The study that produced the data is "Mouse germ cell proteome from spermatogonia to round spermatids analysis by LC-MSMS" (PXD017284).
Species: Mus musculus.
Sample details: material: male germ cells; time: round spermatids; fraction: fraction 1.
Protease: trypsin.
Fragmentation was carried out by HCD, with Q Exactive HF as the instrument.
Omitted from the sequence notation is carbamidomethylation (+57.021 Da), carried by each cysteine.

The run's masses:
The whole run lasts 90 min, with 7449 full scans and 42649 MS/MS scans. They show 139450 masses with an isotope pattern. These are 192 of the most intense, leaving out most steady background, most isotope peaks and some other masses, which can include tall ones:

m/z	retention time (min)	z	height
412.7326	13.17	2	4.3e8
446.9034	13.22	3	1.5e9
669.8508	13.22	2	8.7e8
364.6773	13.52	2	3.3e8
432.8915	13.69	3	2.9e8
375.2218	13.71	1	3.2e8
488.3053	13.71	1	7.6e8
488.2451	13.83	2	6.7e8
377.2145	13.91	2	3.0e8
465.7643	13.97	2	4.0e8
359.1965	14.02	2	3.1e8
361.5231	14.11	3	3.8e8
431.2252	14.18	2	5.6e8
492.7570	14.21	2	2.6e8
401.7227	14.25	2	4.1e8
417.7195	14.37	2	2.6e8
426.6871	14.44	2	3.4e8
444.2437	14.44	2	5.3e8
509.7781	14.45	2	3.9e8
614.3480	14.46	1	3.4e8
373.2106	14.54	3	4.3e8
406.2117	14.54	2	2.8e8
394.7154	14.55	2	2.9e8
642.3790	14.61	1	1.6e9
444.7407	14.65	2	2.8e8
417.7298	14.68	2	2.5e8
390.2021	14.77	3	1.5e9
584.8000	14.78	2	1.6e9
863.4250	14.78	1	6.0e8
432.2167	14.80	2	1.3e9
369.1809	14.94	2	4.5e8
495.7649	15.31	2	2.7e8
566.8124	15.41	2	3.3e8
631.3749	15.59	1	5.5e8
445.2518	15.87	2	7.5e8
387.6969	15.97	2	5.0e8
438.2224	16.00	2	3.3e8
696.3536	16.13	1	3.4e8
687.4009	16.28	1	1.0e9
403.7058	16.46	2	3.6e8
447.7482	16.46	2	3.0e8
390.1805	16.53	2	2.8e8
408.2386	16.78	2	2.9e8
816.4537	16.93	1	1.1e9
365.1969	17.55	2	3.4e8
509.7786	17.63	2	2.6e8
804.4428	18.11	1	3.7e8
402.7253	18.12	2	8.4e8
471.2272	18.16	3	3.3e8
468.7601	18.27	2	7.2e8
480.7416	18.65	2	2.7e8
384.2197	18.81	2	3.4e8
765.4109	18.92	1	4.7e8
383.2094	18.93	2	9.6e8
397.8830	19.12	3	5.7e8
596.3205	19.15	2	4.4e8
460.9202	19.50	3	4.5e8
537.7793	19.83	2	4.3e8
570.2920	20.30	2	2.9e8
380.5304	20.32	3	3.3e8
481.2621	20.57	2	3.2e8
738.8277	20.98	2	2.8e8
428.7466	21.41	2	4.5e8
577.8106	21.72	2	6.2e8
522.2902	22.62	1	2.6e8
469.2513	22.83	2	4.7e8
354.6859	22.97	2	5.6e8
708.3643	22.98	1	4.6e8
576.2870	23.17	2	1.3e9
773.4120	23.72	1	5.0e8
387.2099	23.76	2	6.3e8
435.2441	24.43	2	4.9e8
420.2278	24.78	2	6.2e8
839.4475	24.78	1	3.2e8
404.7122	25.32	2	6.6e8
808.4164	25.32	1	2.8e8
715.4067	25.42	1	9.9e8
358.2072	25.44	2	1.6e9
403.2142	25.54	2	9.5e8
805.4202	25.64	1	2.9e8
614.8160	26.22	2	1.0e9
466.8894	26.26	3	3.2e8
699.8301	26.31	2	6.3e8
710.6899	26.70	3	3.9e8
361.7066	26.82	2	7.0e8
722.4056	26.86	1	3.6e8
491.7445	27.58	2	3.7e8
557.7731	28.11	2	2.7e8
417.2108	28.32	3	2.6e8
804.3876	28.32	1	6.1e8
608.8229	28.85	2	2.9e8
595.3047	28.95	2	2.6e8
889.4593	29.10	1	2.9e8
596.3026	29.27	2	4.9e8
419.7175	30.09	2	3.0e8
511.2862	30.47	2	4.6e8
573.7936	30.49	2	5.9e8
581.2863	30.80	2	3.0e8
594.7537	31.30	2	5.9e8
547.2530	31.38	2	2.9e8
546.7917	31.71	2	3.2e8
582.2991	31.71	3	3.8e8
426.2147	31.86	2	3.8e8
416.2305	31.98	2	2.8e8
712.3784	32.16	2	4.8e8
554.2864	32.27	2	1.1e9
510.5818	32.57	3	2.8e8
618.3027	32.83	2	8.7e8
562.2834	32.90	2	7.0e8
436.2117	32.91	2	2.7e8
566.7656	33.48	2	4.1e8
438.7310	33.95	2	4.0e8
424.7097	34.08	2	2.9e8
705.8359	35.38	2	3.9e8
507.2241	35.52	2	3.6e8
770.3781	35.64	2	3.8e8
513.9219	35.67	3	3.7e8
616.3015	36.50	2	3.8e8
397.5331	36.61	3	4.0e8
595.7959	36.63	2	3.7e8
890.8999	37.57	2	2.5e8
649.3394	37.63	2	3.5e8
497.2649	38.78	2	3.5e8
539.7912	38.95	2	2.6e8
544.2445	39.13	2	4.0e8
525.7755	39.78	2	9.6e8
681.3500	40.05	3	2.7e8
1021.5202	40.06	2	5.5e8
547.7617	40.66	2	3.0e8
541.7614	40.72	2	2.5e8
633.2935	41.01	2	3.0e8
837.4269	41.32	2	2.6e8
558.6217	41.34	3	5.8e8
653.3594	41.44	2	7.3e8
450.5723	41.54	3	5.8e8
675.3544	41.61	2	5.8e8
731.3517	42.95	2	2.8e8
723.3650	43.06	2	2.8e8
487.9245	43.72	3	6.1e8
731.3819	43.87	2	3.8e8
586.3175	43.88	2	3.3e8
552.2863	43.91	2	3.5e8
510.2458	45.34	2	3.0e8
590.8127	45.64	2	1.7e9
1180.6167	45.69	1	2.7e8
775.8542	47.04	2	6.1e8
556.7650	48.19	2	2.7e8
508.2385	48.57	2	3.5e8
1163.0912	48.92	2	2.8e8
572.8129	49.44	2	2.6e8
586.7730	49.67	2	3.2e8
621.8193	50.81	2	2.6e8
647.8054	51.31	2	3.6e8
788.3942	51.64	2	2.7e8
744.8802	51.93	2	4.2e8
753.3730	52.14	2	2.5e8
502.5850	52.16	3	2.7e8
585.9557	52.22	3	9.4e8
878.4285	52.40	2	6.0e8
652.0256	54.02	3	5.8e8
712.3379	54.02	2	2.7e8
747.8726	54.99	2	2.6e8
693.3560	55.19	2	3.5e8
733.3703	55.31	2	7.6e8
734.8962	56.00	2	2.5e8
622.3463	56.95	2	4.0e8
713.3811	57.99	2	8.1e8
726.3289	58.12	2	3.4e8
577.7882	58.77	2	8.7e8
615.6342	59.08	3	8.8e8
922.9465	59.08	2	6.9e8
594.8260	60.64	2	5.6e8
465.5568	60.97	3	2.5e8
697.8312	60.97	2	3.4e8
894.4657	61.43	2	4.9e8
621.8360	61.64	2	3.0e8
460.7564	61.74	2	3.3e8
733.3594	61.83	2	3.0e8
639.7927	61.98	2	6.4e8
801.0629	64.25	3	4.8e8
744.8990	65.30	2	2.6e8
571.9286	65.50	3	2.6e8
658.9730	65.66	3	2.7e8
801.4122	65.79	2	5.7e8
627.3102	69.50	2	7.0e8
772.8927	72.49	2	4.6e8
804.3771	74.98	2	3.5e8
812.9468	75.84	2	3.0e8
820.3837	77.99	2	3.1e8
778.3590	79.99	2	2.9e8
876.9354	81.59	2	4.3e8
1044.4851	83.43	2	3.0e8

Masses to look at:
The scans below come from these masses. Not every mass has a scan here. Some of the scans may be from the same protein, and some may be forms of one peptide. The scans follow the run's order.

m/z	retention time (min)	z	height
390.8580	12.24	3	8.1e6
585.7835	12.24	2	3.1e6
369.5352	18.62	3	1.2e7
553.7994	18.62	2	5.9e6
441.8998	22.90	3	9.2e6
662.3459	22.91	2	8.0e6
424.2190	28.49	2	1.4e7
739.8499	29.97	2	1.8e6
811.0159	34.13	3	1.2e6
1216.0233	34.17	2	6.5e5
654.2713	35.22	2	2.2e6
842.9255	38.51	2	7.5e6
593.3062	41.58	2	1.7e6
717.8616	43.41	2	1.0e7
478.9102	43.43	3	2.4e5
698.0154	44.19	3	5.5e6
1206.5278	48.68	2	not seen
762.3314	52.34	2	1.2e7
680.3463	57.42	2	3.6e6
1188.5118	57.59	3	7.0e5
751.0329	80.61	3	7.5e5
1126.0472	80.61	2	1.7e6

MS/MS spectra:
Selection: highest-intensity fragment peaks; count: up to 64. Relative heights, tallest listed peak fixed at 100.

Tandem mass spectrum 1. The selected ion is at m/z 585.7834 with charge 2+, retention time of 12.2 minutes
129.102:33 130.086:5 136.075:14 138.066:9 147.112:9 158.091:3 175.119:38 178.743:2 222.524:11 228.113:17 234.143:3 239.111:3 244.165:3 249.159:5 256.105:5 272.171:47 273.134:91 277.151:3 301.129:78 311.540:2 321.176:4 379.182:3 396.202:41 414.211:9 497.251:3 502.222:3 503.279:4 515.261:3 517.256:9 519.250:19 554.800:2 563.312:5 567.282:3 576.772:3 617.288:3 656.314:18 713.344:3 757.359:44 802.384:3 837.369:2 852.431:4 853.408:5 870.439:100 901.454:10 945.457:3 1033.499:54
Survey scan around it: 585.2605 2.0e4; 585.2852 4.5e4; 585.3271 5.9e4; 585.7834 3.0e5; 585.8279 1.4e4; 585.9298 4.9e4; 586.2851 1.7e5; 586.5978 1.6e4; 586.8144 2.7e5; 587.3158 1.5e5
Annotation: Imm-Y (136.08) | y1-NH3 (158.09) | y1 (175.12) | int. TH (239.11) | int. YL-CO (249.16) | a2 (273.13) | int. YL (277.15) | b2 (301.13) | y6²⁺ (379.18) | b3-H2O (396.20) | b3 (414.21) | b4-H2O (497.25) | y4-NH3 (502.22) | b4 (515.26) | y8²⁺ (517.26) | y4 (519.25) | p-H2O²⁺ (576.77) | y5 (656.31) | y6 (757.36) | y7-H2O (852.43) | y7-NH3 (853.41) | y7 (870.44) | y8 (1033.50)
Likeliest peptide: HYLTHSQER
Confidence: 0.99
Other contenders: -
Protein: Zinc finger protein 541 (Znf541, Q0GGX2)

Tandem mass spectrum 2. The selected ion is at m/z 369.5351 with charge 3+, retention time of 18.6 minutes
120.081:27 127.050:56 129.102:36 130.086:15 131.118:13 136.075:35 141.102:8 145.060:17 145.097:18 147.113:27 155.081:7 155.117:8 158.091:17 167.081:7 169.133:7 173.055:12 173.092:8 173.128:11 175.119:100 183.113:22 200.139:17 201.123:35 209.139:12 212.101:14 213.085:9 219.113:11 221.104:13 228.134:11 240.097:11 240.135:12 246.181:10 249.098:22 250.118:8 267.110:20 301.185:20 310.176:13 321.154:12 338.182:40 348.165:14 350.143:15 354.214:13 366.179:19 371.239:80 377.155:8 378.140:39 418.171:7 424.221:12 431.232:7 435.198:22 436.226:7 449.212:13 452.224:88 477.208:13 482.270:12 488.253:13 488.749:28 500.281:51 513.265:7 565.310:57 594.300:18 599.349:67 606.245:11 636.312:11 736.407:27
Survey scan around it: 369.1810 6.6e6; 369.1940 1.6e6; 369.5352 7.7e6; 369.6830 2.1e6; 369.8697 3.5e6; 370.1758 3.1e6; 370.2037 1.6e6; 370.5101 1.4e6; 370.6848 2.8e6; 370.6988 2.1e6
Annotation: y1-NH3 (158.09) | y1 (175.12) | int. EHV-H2O (348.17) | y3-NH3 (354.21) | int. EHV (366.18) | y3 (371.24) | y7-H2O²⁺ (424.22) | y4-H2O (482.27) | y8-H2O²⁺ (488.25) | y8-NH3²⁺ (488.75) | y4 (500.28) | y5 (599.35) | y6 (736.41)
Likeliest peptide: LQEHVEPVR
Confidence: 0.99
Other contenders: -
Protein: Zinc finger protein 541 (Znf541, Q0GGX2)

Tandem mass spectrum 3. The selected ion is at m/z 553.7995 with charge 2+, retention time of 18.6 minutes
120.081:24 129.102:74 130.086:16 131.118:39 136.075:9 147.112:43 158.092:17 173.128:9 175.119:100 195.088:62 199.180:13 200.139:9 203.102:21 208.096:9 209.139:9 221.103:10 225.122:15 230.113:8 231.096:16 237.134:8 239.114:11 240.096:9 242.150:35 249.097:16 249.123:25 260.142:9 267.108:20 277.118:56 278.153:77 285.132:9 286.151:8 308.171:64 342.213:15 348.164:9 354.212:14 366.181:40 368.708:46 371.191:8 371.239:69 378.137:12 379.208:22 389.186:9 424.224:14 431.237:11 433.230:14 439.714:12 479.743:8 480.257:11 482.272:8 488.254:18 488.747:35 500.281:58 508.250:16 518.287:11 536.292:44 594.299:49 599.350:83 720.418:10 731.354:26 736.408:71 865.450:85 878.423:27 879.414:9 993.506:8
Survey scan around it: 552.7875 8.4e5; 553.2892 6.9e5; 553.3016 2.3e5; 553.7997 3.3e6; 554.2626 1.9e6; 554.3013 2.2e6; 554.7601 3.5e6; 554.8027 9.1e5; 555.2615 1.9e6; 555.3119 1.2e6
Same neutral mass as scan 2, in a different charge state and at about the same time. The peaks in common include scan 2's y1, y3, y4, y5 and y6.
Annotation: y1-NH3 (158.09) | y1 (175.12) | int. HV-CO (209.14) | b2-NH3 (225.12) | int. HV (237.13) | int. EH-CO (239.11) | b2 (242.15) | int. EH-H2O (249.10) | int. EH (267.11) | y3-NH3 (354.21) | y6²⁺ (368.71) | b3 (371.19) | y3 (371.24) | y7-H2O²⁺ (424.22) | y7²⁺ (433.23) | a4 (480.26) | y4-H2O (482.27) | y8-H2O²⁺ (488.25) | y8-NH3²⁺ (488.75) | y4 (500.28) | b4 (508.25) | y5 (599.35) | y6 (736.41) | y7 (865.45) | y8 (993.51)
Likeliest peptide: LQEHVEPVR
Confidence: 0.99
Other contenders: -
Protein: Zinc finger protein 541 (Znf541, Q0GGX2)
Apparently also in the isolation window: TEFHYQQR (2+), giving b2 (231.10) | y3 (431.24) | y4 (594.30) | y5 (731.35) | y6 (878.42)

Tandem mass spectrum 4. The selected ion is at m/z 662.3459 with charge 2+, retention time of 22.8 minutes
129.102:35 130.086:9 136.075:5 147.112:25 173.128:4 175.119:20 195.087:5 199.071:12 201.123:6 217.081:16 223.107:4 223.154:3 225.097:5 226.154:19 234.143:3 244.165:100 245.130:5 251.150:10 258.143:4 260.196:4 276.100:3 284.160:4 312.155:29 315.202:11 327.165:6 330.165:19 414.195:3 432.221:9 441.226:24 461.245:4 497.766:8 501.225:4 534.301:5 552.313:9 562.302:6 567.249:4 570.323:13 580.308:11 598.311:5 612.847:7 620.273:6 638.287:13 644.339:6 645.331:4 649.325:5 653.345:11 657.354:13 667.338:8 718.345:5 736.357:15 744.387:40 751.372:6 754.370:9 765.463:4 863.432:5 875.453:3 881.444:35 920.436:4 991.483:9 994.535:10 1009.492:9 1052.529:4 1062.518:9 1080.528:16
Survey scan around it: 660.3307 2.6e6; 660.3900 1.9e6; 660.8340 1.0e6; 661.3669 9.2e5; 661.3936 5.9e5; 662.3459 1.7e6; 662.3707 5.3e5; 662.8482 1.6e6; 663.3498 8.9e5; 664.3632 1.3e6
Annotation: y1-H2O (129.10) | y1-NH3 (130.09) | y1 (147.11) | int. SI-CO (173.13) | b2-H2O (199.07) | int. SI (201.12) | b2 (217.08) | int. LH-CO (223.15) | int. HS (225.10) | y2-H2O (226.15) | y2 (244.17) | int. LH (251.15) | b3-H2O (312.16) | y3 (315.20) | int. PSAA (327.17) | b3 (330.17) | y9-H2O²⁺ (432.22) | y9²⁺ (441.23) | y10²⁺ (497.77) | y6-H2O (552.31) | b5-H2O (562.30) | y6 (570.32) | b5 (580.31) | b6-H2O (649.33) | p-H2O²⁺ (653.35) | y7 (657.35) | b6 (667.34) | b7-H2O (736.36) | y8 (744.39) | b7 (754.37) | y9-H2O (863.43) | y9 (881.44) | b9-H2O (920.44) | b10-H2O (991.48) | y10 (994.54) | b10 (1009.49) | a11 (1052.53) | b11-H2O (1062.52) | b11 (1080.53)
Likeliest peptide: ESILHSSPSAAPK
Confidence: 0.99
Other contenders: -
Protein: Zinc finger protein 541 (Znf541, Q0GGX2)

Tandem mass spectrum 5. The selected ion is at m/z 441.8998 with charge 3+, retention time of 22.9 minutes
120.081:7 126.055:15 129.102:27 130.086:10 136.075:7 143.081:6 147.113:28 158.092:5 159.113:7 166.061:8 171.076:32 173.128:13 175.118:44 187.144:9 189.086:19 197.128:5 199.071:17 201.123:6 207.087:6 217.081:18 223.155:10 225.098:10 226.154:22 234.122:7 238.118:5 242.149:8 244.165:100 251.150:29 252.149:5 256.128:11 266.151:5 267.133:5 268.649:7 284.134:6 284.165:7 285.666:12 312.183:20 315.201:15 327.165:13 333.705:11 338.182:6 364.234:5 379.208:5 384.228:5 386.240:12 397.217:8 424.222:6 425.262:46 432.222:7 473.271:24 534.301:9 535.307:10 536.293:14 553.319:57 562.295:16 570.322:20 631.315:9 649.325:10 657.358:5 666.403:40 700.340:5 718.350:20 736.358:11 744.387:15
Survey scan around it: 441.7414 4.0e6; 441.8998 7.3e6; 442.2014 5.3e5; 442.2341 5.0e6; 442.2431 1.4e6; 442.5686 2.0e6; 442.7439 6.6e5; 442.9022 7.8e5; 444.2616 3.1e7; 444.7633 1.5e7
Same neutral mass as scan 4, in a different charge state and at about the same time. Shared peaks include that scan's b2, y1, y2, y3, y6, y7 and y8.
Annotation: y1-H2O (129.10) | y1-NH3 (130.09) | y1 (147.11) | a2 (189.09) | b2-H2O (199.07) | b2 (217.08) | y2-H2O (226.15) | int. PSA-H2O (238.12) | y2 (244.17) | int. PSA (256.13) | y6²⁺ (285.67) | y3 (315.20) | int. PSAA (327.17) | int. LHS (338.18) | int. ILH (364.23) | y4 (386.24) | int. PSAAP (424.22) | y9-H2O²⁺ (432.22) | y5 (473.27) | b5-H2O (562.30) | y6 (570.32) | b6-H2O (649.33) | y7 (657.36) | b7-H2O (736.36) | y8 (744.39)
Likeliest peptide: ESILHSSPSAAPK
Confidence: 0.99
Other contenders: -
Protein: Zinc finger protein 541 (Znf541, Q0GGX2)

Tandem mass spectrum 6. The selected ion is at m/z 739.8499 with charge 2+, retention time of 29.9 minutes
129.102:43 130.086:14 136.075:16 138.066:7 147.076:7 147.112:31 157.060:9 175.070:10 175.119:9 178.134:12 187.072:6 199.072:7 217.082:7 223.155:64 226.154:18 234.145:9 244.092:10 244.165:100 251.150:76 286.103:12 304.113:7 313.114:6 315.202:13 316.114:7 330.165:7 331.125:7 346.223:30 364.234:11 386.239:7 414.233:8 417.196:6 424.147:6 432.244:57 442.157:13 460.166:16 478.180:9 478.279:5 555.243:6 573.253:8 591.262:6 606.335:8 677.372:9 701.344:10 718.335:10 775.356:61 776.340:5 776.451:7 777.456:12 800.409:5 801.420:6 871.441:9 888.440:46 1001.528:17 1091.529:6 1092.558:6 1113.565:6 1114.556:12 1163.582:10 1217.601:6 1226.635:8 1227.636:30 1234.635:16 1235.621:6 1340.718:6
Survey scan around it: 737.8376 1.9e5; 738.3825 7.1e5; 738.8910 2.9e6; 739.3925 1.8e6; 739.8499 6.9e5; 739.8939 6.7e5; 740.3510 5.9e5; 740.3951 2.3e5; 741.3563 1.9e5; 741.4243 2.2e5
Annotation: y1-H2O (129.10) | y1-NH3 (130.09) | a2 (147.08) | y1 (147.11) | b2-H2O (157.06) | b2 (175.07) | y2 (234.15) | b3-H2O (244.09) | int. SSE-H2O (286.10) | int. SSE (304.11) | int. SEI (330.17) | b4-H2O (331.13) | y4-H2O (414.23) | int. SSEI (417.20) | y4 (432.24) | b5-H2O (460.17) | b5 (478.18) | b6-H2O (573.25) | b6 (591.26) | y7 (718.34) | y8 (775.36) | y9 (888.44) | y10 (1001.53) | y12 (1217.60)
Likeliest peptide: SSSSEILGGNDPTSK
Confidence: 0.99
Other contenders: -
Protein: X-linked retinitis pigmentosa GTPase regulator (Rpgr, Q9R0X5)
Apparently also in the isolation window: HLLNQAVGEEAAPK (2+), giving y2 (244.17) | b2 (251.15) | y3 (315.20) | b3 (364.23) | y4 (386.24) | b4 (478.28) | b5 (606.34) | b6 (677.37) | y7 (701.34) | y8 (800.41) | y12 (1226.64)

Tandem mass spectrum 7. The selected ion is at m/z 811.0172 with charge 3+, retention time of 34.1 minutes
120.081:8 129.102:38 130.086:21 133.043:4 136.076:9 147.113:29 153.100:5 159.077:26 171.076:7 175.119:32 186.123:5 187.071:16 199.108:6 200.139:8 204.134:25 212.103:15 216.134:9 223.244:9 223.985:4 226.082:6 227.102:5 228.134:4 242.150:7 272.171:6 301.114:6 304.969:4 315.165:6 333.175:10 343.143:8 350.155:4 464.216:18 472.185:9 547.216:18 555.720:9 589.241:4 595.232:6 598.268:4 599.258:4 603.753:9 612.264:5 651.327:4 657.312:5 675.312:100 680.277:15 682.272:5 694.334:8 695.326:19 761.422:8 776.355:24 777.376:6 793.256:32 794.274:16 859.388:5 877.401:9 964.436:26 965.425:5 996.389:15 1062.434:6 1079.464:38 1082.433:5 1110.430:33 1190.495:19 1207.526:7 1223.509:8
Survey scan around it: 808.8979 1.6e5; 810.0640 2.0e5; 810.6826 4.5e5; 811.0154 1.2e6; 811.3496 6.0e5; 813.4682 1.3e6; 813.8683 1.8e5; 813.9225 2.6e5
Annotation: y1-H2O (129.10) | y1-NH3 (130.09) | y1 (147.11) | a2 (159.08) | y2-H2O (186.12) | b2 (187.07) | int. TP (199.11) | int. NL-CO (200.14) | y2 (204.13) | int. PN (212.10) | int. NL (228.13) | int. LQ (242.15) | b3 (301.11) | y3-H2O (315.17) | y3 (333.18) | int. PNM (343.14) | y4 (464.22) | int. PNME (472.19) | b10-NH3²⁺ (547.22) | b10²⁺ (555.72) | b11-NH3²⁺ (603.75) | b11²⁺ (612.26) | y6-H2O (657.31) | y6 (675.31) | b6 (680.28) | y7 (776.36) | b7-NH3 (794.27) | y8-H2O (859.39) | y8 (877.40) | y9 (964.44) | b9 (996.39) | y10-NH3 (1062.43) | y10 (1079.46) | a10 (1082.43) | b10 (1110.43) | y11-NH3 (1190.50) | y11 (1207.53) | b11 (1223.51)
Likeliest peptide: DANQNHMGQNLQDSTTPNMEGK isolated at M+1
Confidence: 0.99
Other contenders: -
Protein: X-linked retinitis pigmentosa GTPase regulator (Rpgr, Q9R0X5)

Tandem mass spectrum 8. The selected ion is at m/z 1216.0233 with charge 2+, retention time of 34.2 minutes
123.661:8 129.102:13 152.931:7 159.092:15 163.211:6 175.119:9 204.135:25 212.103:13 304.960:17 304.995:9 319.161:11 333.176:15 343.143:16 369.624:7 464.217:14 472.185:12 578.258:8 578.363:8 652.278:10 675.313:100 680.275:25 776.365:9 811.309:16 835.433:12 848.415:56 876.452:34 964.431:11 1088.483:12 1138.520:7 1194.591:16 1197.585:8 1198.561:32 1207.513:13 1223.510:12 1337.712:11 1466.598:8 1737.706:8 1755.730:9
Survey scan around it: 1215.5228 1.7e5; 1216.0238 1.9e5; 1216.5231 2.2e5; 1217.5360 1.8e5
Annotation: y1-H2O (129.10) | y2 (204.14) | int. PN (212.10) | y3 (333.18) | int. PNM (343.14) | y4 (464.22) | int. PNME (472.19) | y5 (578.26) | a6 (652.28) | y6 (675.31) | b6 (680.28) | y7 (776.37) | b7 (811.31) | y9 (964.43) | y11 (1207.51) | b11 (1223.51) | b13 (1466.60) | b16-H2O (1737.71) | b16 (1755.73)
Likeliest peptide: DANQNHMGQNLQDSTTPNMEGK isolated at M+1
Confidence: 0.90
Other contenders: -
Protein: X-linked retinitis pigmentosa GTPase regulator (Rpgr, Q9R0X5)

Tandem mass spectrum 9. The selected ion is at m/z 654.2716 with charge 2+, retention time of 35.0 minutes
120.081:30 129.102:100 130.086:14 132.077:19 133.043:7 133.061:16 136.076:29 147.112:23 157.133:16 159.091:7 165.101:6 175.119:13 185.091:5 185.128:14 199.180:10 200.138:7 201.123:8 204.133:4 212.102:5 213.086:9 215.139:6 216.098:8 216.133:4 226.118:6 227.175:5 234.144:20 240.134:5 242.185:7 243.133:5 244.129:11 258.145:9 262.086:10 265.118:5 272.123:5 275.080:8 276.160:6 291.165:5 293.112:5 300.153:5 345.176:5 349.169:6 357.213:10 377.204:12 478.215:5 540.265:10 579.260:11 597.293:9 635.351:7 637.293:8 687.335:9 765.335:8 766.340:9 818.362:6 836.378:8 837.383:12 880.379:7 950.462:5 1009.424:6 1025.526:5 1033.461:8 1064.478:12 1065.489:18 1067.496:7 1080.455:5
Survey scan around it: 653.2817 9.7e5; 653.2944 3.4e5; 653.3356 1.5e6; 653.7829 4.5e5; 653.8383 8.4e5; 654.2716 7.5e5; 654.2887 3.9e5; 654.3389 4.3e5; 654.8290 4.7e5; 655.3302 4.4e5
Annotation: Imm-F (120.08) | y1-H2O (129.10) | y1-NH3 (130.09) | Imm-C(cam) (133.04) | Imm-Y (136.08) | y1 (147.11) | y2-H2O (258.15) | b2 (275.08) | y2 (276.16) | y3 (377.20) | y4 (540.27) | y5 (687.34) | y6 (818.36) | y8 (1033.46)
Likeliest peptide: NCSQMFYTEK
Confidence: 0.99
Other contenders: -
Protein: Zinc finger protein 541 (Znf541, Q0GGX2)

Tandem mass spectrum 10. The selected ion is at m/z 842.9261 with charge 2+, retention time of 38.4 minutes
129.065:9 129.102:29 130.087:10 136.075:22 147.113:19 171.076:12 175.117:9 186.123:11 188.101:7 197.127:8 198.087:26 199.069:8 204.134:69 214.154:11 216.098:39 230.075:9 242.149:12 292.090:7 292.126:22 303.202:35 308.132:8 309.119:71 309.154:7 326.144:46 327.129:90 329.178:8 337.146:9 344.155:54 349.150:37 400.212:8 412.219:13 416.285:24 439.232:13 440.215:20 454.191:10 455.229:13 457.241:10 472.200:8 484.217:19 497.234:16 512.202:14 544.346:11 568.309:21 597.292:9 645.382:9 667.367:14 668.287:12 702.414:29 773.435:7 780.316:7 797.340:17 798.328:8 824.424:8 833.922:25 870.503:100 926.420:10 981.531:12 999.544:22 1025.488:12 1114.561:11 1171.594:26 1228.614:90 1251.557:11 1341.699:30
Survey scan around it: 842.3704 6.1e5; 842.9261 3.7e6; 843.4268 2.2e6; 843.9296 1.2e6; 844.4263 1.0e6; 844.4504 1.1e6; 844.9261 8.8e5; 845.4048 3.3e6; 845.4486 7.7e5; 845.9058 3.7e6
Annotation: int. AG (129.07) | y1-H2O (129.10) | y1-NH3 (130.09) | y1 (147.11) | y2-H2O (186.12) | a2 (188.10) | b2-H2O (198.09) | b2-NH3 (199.07) | y2 (204.13) | int. QL-CO (214.15) | b2 (216.10) | int. GGD (230.08) | int. QL (242.15) | y3 (303.20) | b3-H2O (326.14) | b3-NH3 (327.13) | b3 (344.16) | y4 (416.29) | b4-H2O (439.23) | b4-NH3 (440.22) | b4 (457.24) | b5-NH3 (497.23) | y5 (544.35) | int. PAGTQL (568.31) | y7 (702.41) | b8-H2O (797.34) | b8-NH3 (798.33) | p-H2O²⁺ (833.92) | y9 (870.50) | y10-H2O (981.53) | y10 (999.54) | y12 (1171.59) | y13 (1228.61) | b13-H2O (1251.56) | y14 (1341.70)
Likeliest peptide: QSQLGGDEPAGTQLVGK
Confidence: 0.99
Other contenders: -
Protein: Zinc finger protein 541 (Znf541, Q0GGX2)

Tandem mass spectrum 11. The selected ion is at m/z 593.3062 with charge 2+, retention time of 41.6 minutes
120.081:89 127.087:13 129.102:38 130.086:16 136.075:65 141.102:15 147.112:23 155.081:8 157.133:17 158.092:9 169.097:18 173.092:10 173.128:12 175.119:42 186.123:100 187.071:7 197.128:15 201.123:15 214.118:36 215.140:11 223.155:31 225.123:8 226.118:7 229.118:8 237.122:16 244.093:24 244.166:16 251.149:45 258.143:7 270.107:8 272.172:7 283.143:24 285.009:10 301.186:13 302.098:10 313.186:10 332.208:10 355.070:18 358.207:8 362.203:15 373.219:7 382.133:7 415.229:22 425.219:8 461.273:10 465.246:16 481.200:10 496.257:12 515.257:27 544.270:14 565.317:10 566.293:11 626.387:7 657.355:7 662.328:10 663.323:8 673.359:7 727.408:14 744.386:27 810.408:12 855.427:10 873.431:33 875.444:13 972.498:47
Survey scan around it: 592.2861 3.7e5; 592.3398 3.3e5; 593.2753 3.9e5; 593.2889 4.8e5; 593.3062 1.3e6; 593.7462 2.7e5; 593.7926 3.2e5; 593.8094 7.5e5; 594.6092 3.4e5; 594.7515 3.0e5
Annotation: y1-H2O (129.10) | y1-NH3 (130.09) | y1 (147.11) | a2 (186.12) | b2 (214.12) | int. EGG (244.09) | y2 (244.17) | y3 (301.19) | b3 (313.19) | y4 (358.21) | y5 (415.23) | y6 (544.27) | y7 (657.36) | y8 (744.39) | y9-H2O (855.43) | y9 (873.43) | y10 (972.50)
Likeliest peptide: NVVESLEGGGPK
Confidence: 0.99
Other contenders: -
Protein: DNA-binding protein Rfx5 (Rfx5, Q9JL61)

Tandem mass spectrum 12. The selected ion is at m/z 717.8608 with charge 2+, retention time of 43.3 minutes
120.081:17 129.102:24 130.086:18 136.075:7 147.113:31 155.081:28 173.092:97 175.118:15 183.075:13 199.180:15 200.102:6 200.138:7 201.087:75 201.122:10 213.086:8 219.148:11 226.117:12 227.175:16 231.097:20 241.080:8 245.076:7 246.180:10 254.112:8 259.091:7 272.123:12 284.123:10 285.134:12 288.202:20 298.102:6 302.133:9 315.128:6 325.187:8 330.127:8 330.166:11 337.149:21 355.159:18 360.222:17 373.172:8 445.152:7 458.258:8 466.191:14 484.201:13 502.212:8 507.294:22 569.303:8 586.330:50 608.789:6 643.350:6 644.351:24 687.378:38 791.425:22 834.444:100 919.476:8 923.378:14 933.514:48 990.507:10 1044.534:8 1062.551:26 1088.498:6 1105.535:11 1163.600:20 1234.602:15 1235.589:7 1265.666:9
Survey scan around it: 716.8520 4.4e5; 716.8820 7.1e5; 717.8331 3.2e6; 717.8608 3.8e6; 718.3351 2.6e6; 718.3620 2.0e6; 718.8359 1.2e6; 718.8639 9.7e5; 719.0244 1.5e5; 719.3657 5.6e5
Annotation: Imm-F (120.08) | a2 (173.09) | y1 (175.12) | b2-H2O (183.08) | b2 (201.09) | int. TE-H2O (213.09) | int. TE (231.10) | b3-H2O (254.11) | b3 (272.12) | int. ATE-H2O (284.12) | int. ATE (302.13) | int. PVQ (325.19) | int. TEV (330.17) | b4-H2O (355.16) | b4 (373.17) | y8-H2O²⁺ (458.26) | b5-H2O (484.20) | b5 (502.21) | y5-NH3 (569.30) | y5 (586.33) | y6 (687.38) | y7 (834.44) | y8 (933.51) | y9-H2O (1044.53) | y9 (1062.55) | y10 (1163.60)
Likeliest peptide: EAATEVFTPVQSR
Confidence: 0.99
Other contenders: -
Protein: Zinc finger protein 541 (Znf541, Q0GGX2)
Apparently also in the isolation window: AEEDAQFHFNVK (2+), giving y1 (147.11) | y2 (246.18) | b3 (330.13) | y3 (360.22) | b4 (445.15) | y4 (507.29) | y5 (644.35) | y7 (919.48) | y8 (990.51) | y9 (1105.54)

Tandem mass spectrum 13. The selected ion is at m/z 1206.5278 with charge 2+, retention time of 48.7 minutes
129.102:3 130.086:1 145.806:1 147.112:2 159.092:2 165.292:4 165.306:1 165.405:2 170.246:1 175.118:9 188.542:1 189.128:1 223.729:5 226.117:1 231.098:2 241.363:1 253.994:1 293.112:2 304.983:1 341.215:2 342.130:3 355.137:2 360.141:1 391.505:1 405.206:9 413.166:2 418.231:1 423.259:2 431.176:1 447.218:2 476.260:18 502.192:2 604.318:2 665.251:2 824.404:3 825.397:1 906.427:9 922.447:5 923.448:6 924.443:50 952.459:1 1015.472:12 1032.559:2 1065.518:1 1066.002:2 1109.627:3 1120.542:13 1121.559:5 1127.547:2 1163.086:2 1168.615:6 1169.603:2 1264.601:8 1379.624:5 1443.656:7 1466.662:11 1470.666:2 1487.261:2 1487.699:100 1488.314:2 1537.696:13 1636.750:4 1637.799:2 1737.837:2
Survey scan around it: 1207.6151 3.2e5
Annotation: y1 (175.12) | y4 (476.26) | y5 (604.32) | y7 (824.40) | y8 (952.46) | y10 (1120.54) | y12 (1264.60) | y13 (1379.62) | y14 (1466.66) | y15 (1537.70) | y16 (1636.75)
Likeliest peptide: ADGAMDNTVASDGSPAQGYQPGFR
Confidence: 0.99
Other contenders: -
Protein: Sperm microtubule inner protein 2 (Spmip2, A0A0G2JEB7)

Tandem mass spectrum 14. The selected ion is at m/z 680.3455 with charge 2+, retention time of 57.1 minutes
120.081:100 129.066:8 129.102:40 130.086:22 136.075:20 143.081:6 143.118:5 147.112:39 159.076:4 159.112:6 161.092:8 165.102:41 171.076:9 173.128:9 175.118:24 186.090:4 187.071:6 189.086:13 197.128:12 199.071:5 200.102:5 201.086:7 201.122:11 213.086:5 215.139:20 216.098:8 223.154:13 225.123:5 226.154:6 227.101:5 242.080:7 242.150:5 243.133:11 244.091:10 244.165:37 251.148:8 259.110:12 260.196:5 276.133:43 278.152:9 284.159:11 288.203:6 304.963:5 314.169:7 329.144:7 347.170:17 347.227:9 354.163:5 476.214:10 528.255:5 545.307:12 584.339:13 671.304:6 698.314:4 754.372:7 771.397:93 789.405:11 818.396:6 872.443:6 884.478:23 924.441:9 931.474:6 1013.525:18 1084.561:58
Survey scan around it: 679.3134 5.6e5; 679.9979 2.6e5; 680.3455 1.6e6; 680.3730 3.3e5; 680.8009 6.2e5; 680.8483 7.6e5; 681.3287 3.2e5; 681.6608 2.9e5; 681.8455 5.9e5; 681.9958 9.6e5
Annotation: Imm-F (120.08) | y1 (175.12) | int. QA (200.10) | int. AE (201.09) | int. EI-CO (215.14) | int. EI-H2O (225.12) | int. PE (227.10) | int. LQ (242.15) | int. EI (243.13) | b2-NH3 (259.11) | b2 (276.13) | int. AEI (314.17) | int. QAE (329.14) | b3 (347.17) | b4 (476.21) | y4 (545.31) | y6-NH3 (754.37) | y6 (771.40) | y7 (884.48) | y8 (1013.53) | y9 (1084.56)
Likeliest peptide: FQAEIPELQER
Confidence: 0.99
Other contenders: -
Protein: Zinc finger protein 541 (Znf541, Q0GGX2)

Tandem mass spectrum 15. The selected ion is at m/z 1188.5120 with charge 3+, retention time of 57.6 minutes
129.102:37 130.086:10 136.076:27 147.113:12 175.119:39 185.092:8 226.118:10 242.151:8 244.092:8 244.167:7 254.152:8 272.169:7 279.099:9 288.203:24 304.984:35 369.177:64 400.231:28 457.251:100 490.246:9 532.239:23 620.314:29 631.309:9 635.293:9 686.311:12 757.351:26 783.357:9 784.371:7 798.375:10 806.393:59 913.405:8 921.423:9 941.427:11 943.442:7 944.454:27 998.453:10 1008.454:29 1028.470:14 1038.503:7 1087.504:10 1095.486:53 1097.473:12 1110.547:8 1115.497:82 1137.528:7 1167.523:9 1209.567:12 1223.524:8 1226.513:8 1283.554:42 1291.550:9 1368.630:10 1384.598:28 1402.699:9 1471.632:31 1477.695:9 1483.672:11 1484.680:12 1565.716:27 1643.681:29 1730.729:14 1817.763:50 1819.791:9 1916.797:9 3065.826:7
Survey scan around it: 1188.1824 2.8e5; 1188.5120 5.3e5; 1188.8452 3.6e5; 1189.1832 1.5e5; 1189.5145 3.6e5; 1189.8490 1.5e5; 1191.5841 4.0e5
Annotation: Imm-Y (136.08) | y1 (175.12) | b2-H2O (185.09) | int. PQ (226.12) | int. PGV (254.15) | int. DY (279.10) | int. PGVD (369.18) | y3 (400.23) | y4 (457.25) | int. PGVDY (532.24) | y5 (620.31) | int. PGVDYV (631.31) | b13²⁺ (635.29) | b6 (686.31) | b7 (757.35) | y6 (806.39) | y7 (921.42) | b9 (941.43) | y8 (1008.45) | b10 (1028.47) | a11 (1087.50) | y9 (1095.49) | b11-H2O (1097.47) | b11 (1115.50) | y10 (1226.51) | y11 (1283.55) | b14 (1368.63) | y12 (1384.60) | y13 (1471.63) | b15 (1483.67) | b15 13C (1484.68) | y15 (1643.68) | y16 (1730.73) | y17 (1817.76) | y18 (1916.80)
Likeliest peptide: TTDPDRAPSSSPGVDYVSSGDSTGMSSDWYGPQR isolated at M+1
Confidence: 0.99
Other contenders: -
Protein: Sperm microtubule inner protein 2 (Spmip2, A0A0G2JEB7)

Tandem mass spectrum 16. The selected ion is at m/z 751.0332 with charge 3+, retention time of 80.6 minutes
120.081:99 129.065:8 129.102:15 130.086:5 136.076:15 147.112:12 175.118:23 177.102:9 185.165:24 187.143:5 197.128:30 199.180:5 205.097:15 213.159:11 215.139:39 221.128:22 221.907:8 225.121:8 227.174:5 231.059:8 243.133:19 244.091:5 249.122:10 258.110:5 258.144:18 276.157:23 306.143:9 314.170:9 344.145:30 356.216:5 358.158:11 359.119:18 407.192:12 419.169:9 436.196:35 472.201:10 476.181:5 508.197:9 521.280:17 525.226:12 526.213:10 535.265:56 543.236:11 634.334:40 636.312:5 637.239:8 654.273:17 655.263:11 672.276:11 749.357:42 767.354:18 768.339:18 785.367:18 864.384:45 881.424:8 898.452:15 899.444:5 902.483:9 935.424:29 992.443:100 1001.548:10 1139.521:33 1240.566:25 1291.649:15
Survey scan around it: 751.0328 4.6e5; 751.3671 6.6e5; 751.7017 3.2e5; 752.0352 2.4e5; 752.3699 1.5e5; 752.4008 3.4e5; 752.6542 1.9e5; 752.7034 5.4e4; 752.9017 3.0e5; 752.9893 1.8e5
Annotation: Imm-F (120.08) | int. GA (129.07) | y1 (175.12) | int. FG-CO (177.10) | int. LI-CO (199.18) | int. FG (205.10) | a2 (215.14) | int. TF-CO (221.13) | b2-H2O (225.12) | int. LI (227.17) | int. DD (231.06) | b2 (243.13) | int. GAD (244.09) | int. TF (249.12) | int. TFG (306.14) | b3 (314.17) | int. ELI (356.22) | int. DEL (358.16) | int. NDE (359.12) | y3-NH3 (419.17) | y3 (436.20) | int. NDEL (472.20) | b5-H2O (525.23) | b5-NH3 (526.21) | y4 (535.27) | b5 (543.24) | y5 (634.33) | b6-H2O (654.27) | b6-NH3 (655.26) | b6 (672.28) | y6 (749.36) | b7-H2O (767.35) | b7-NH3 (768.34) | b7 (785.37) | y7 (864.38) | b8-NH3 (881.42) | b8 (898.45) | y8 (935.42) | y9 (992.44) | y10 (1139.52) | y11 (1240.57)
Likeliest peptide: ELANDELILTFGADDVVCTR
Confidence: 0.99
Other contenders: -
Protein: Cellular retinoic acid-binding protein 1 (Crabp1, P62965)

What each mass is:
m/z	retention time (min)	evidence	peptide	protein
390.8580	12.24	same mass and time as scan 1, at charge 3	HYLTHSQER	Znf541
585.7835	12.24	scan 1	HYLTHSQER	Znf541
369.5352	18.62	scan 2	LQEHVEPVR	Znf541
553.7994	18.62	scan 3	LQEHVEPVR	Znf541
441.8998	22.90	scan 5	ESILHSSPSAAPK	Znf541
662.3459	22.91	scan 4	ESILHSSPSAAPK	Znf541
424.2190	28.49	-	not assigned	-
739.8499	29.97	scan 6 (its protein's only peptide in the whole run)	SSSSEILGGNDPTSK	Rpgr (rests on one peptide)
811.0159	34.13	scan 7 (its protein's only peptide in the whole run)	DANQNHMGQNLQDSTTPNMEGK isolated at M+1	Rpgr (rests on one peptide)
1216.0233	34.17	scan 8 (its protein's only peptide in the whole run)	DANQNHMGQNLQDSTTPNMEGK isolated at M+1	Rpgr (rests on one peptide)
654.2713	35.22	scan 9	NCSQMFYTEK	Znf541
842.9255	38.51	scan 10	QSQLGGDEPAGTQLVGK	Znf541
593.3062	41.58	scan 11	NVVESLEGGGPK	Rfx5
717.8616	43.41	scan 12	EAATEVFTPVQSR	Znf541
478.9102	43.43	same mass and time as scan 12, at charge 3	EAATEVFTPVQSR	Znf541
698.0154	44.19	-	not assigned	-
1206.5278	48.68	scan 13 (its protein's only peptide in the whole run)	ADGAMDNTVASDGSPAQGYQPGFR	Spmip2 (rests on one peptide)
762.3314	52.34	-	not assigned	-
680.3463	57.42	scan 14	FQAEIPELQER	Znf541
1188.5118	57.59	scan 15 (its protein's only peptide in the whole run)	TTDPDRAPSSSPGVDYVSSGDSTGMSSDWYGPQR isolated at M+1	Spmip2 (rests on one peptide)
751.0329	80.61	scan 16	ELANDELILTFGADDVVCTR	Crabp1
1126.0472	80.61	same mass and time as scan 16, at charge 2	ELANDELILTFGADDVVCTR	Crabp1

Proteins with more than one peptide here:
- Scans 1, 2, 3, 4, 5, 9, 10, 12 and 14: 7 peptides of Zinc finger protein 541 (Znf541, Q0GGX2). These scans cover residues 158-166, 343-355, 696-712, 842-851, 1071-1081, 1274-1286 and 1325-1333 of its 1363 residues.
- Scans 6, 7 and 8: 2 peptides of X-linked retinitis pigmentosa GTPase regulator (Rpgr, Q9R0X5). These scans cover residues 912-926 and 973-994 of its 1001 residues.
- Scans 13 and 15: 2 peptides of Sperm microtubule inner protein 2 (Spmip2, A0A0G2JEB7). These scans cover residues 212-245 and 453-476 of its 487 residues.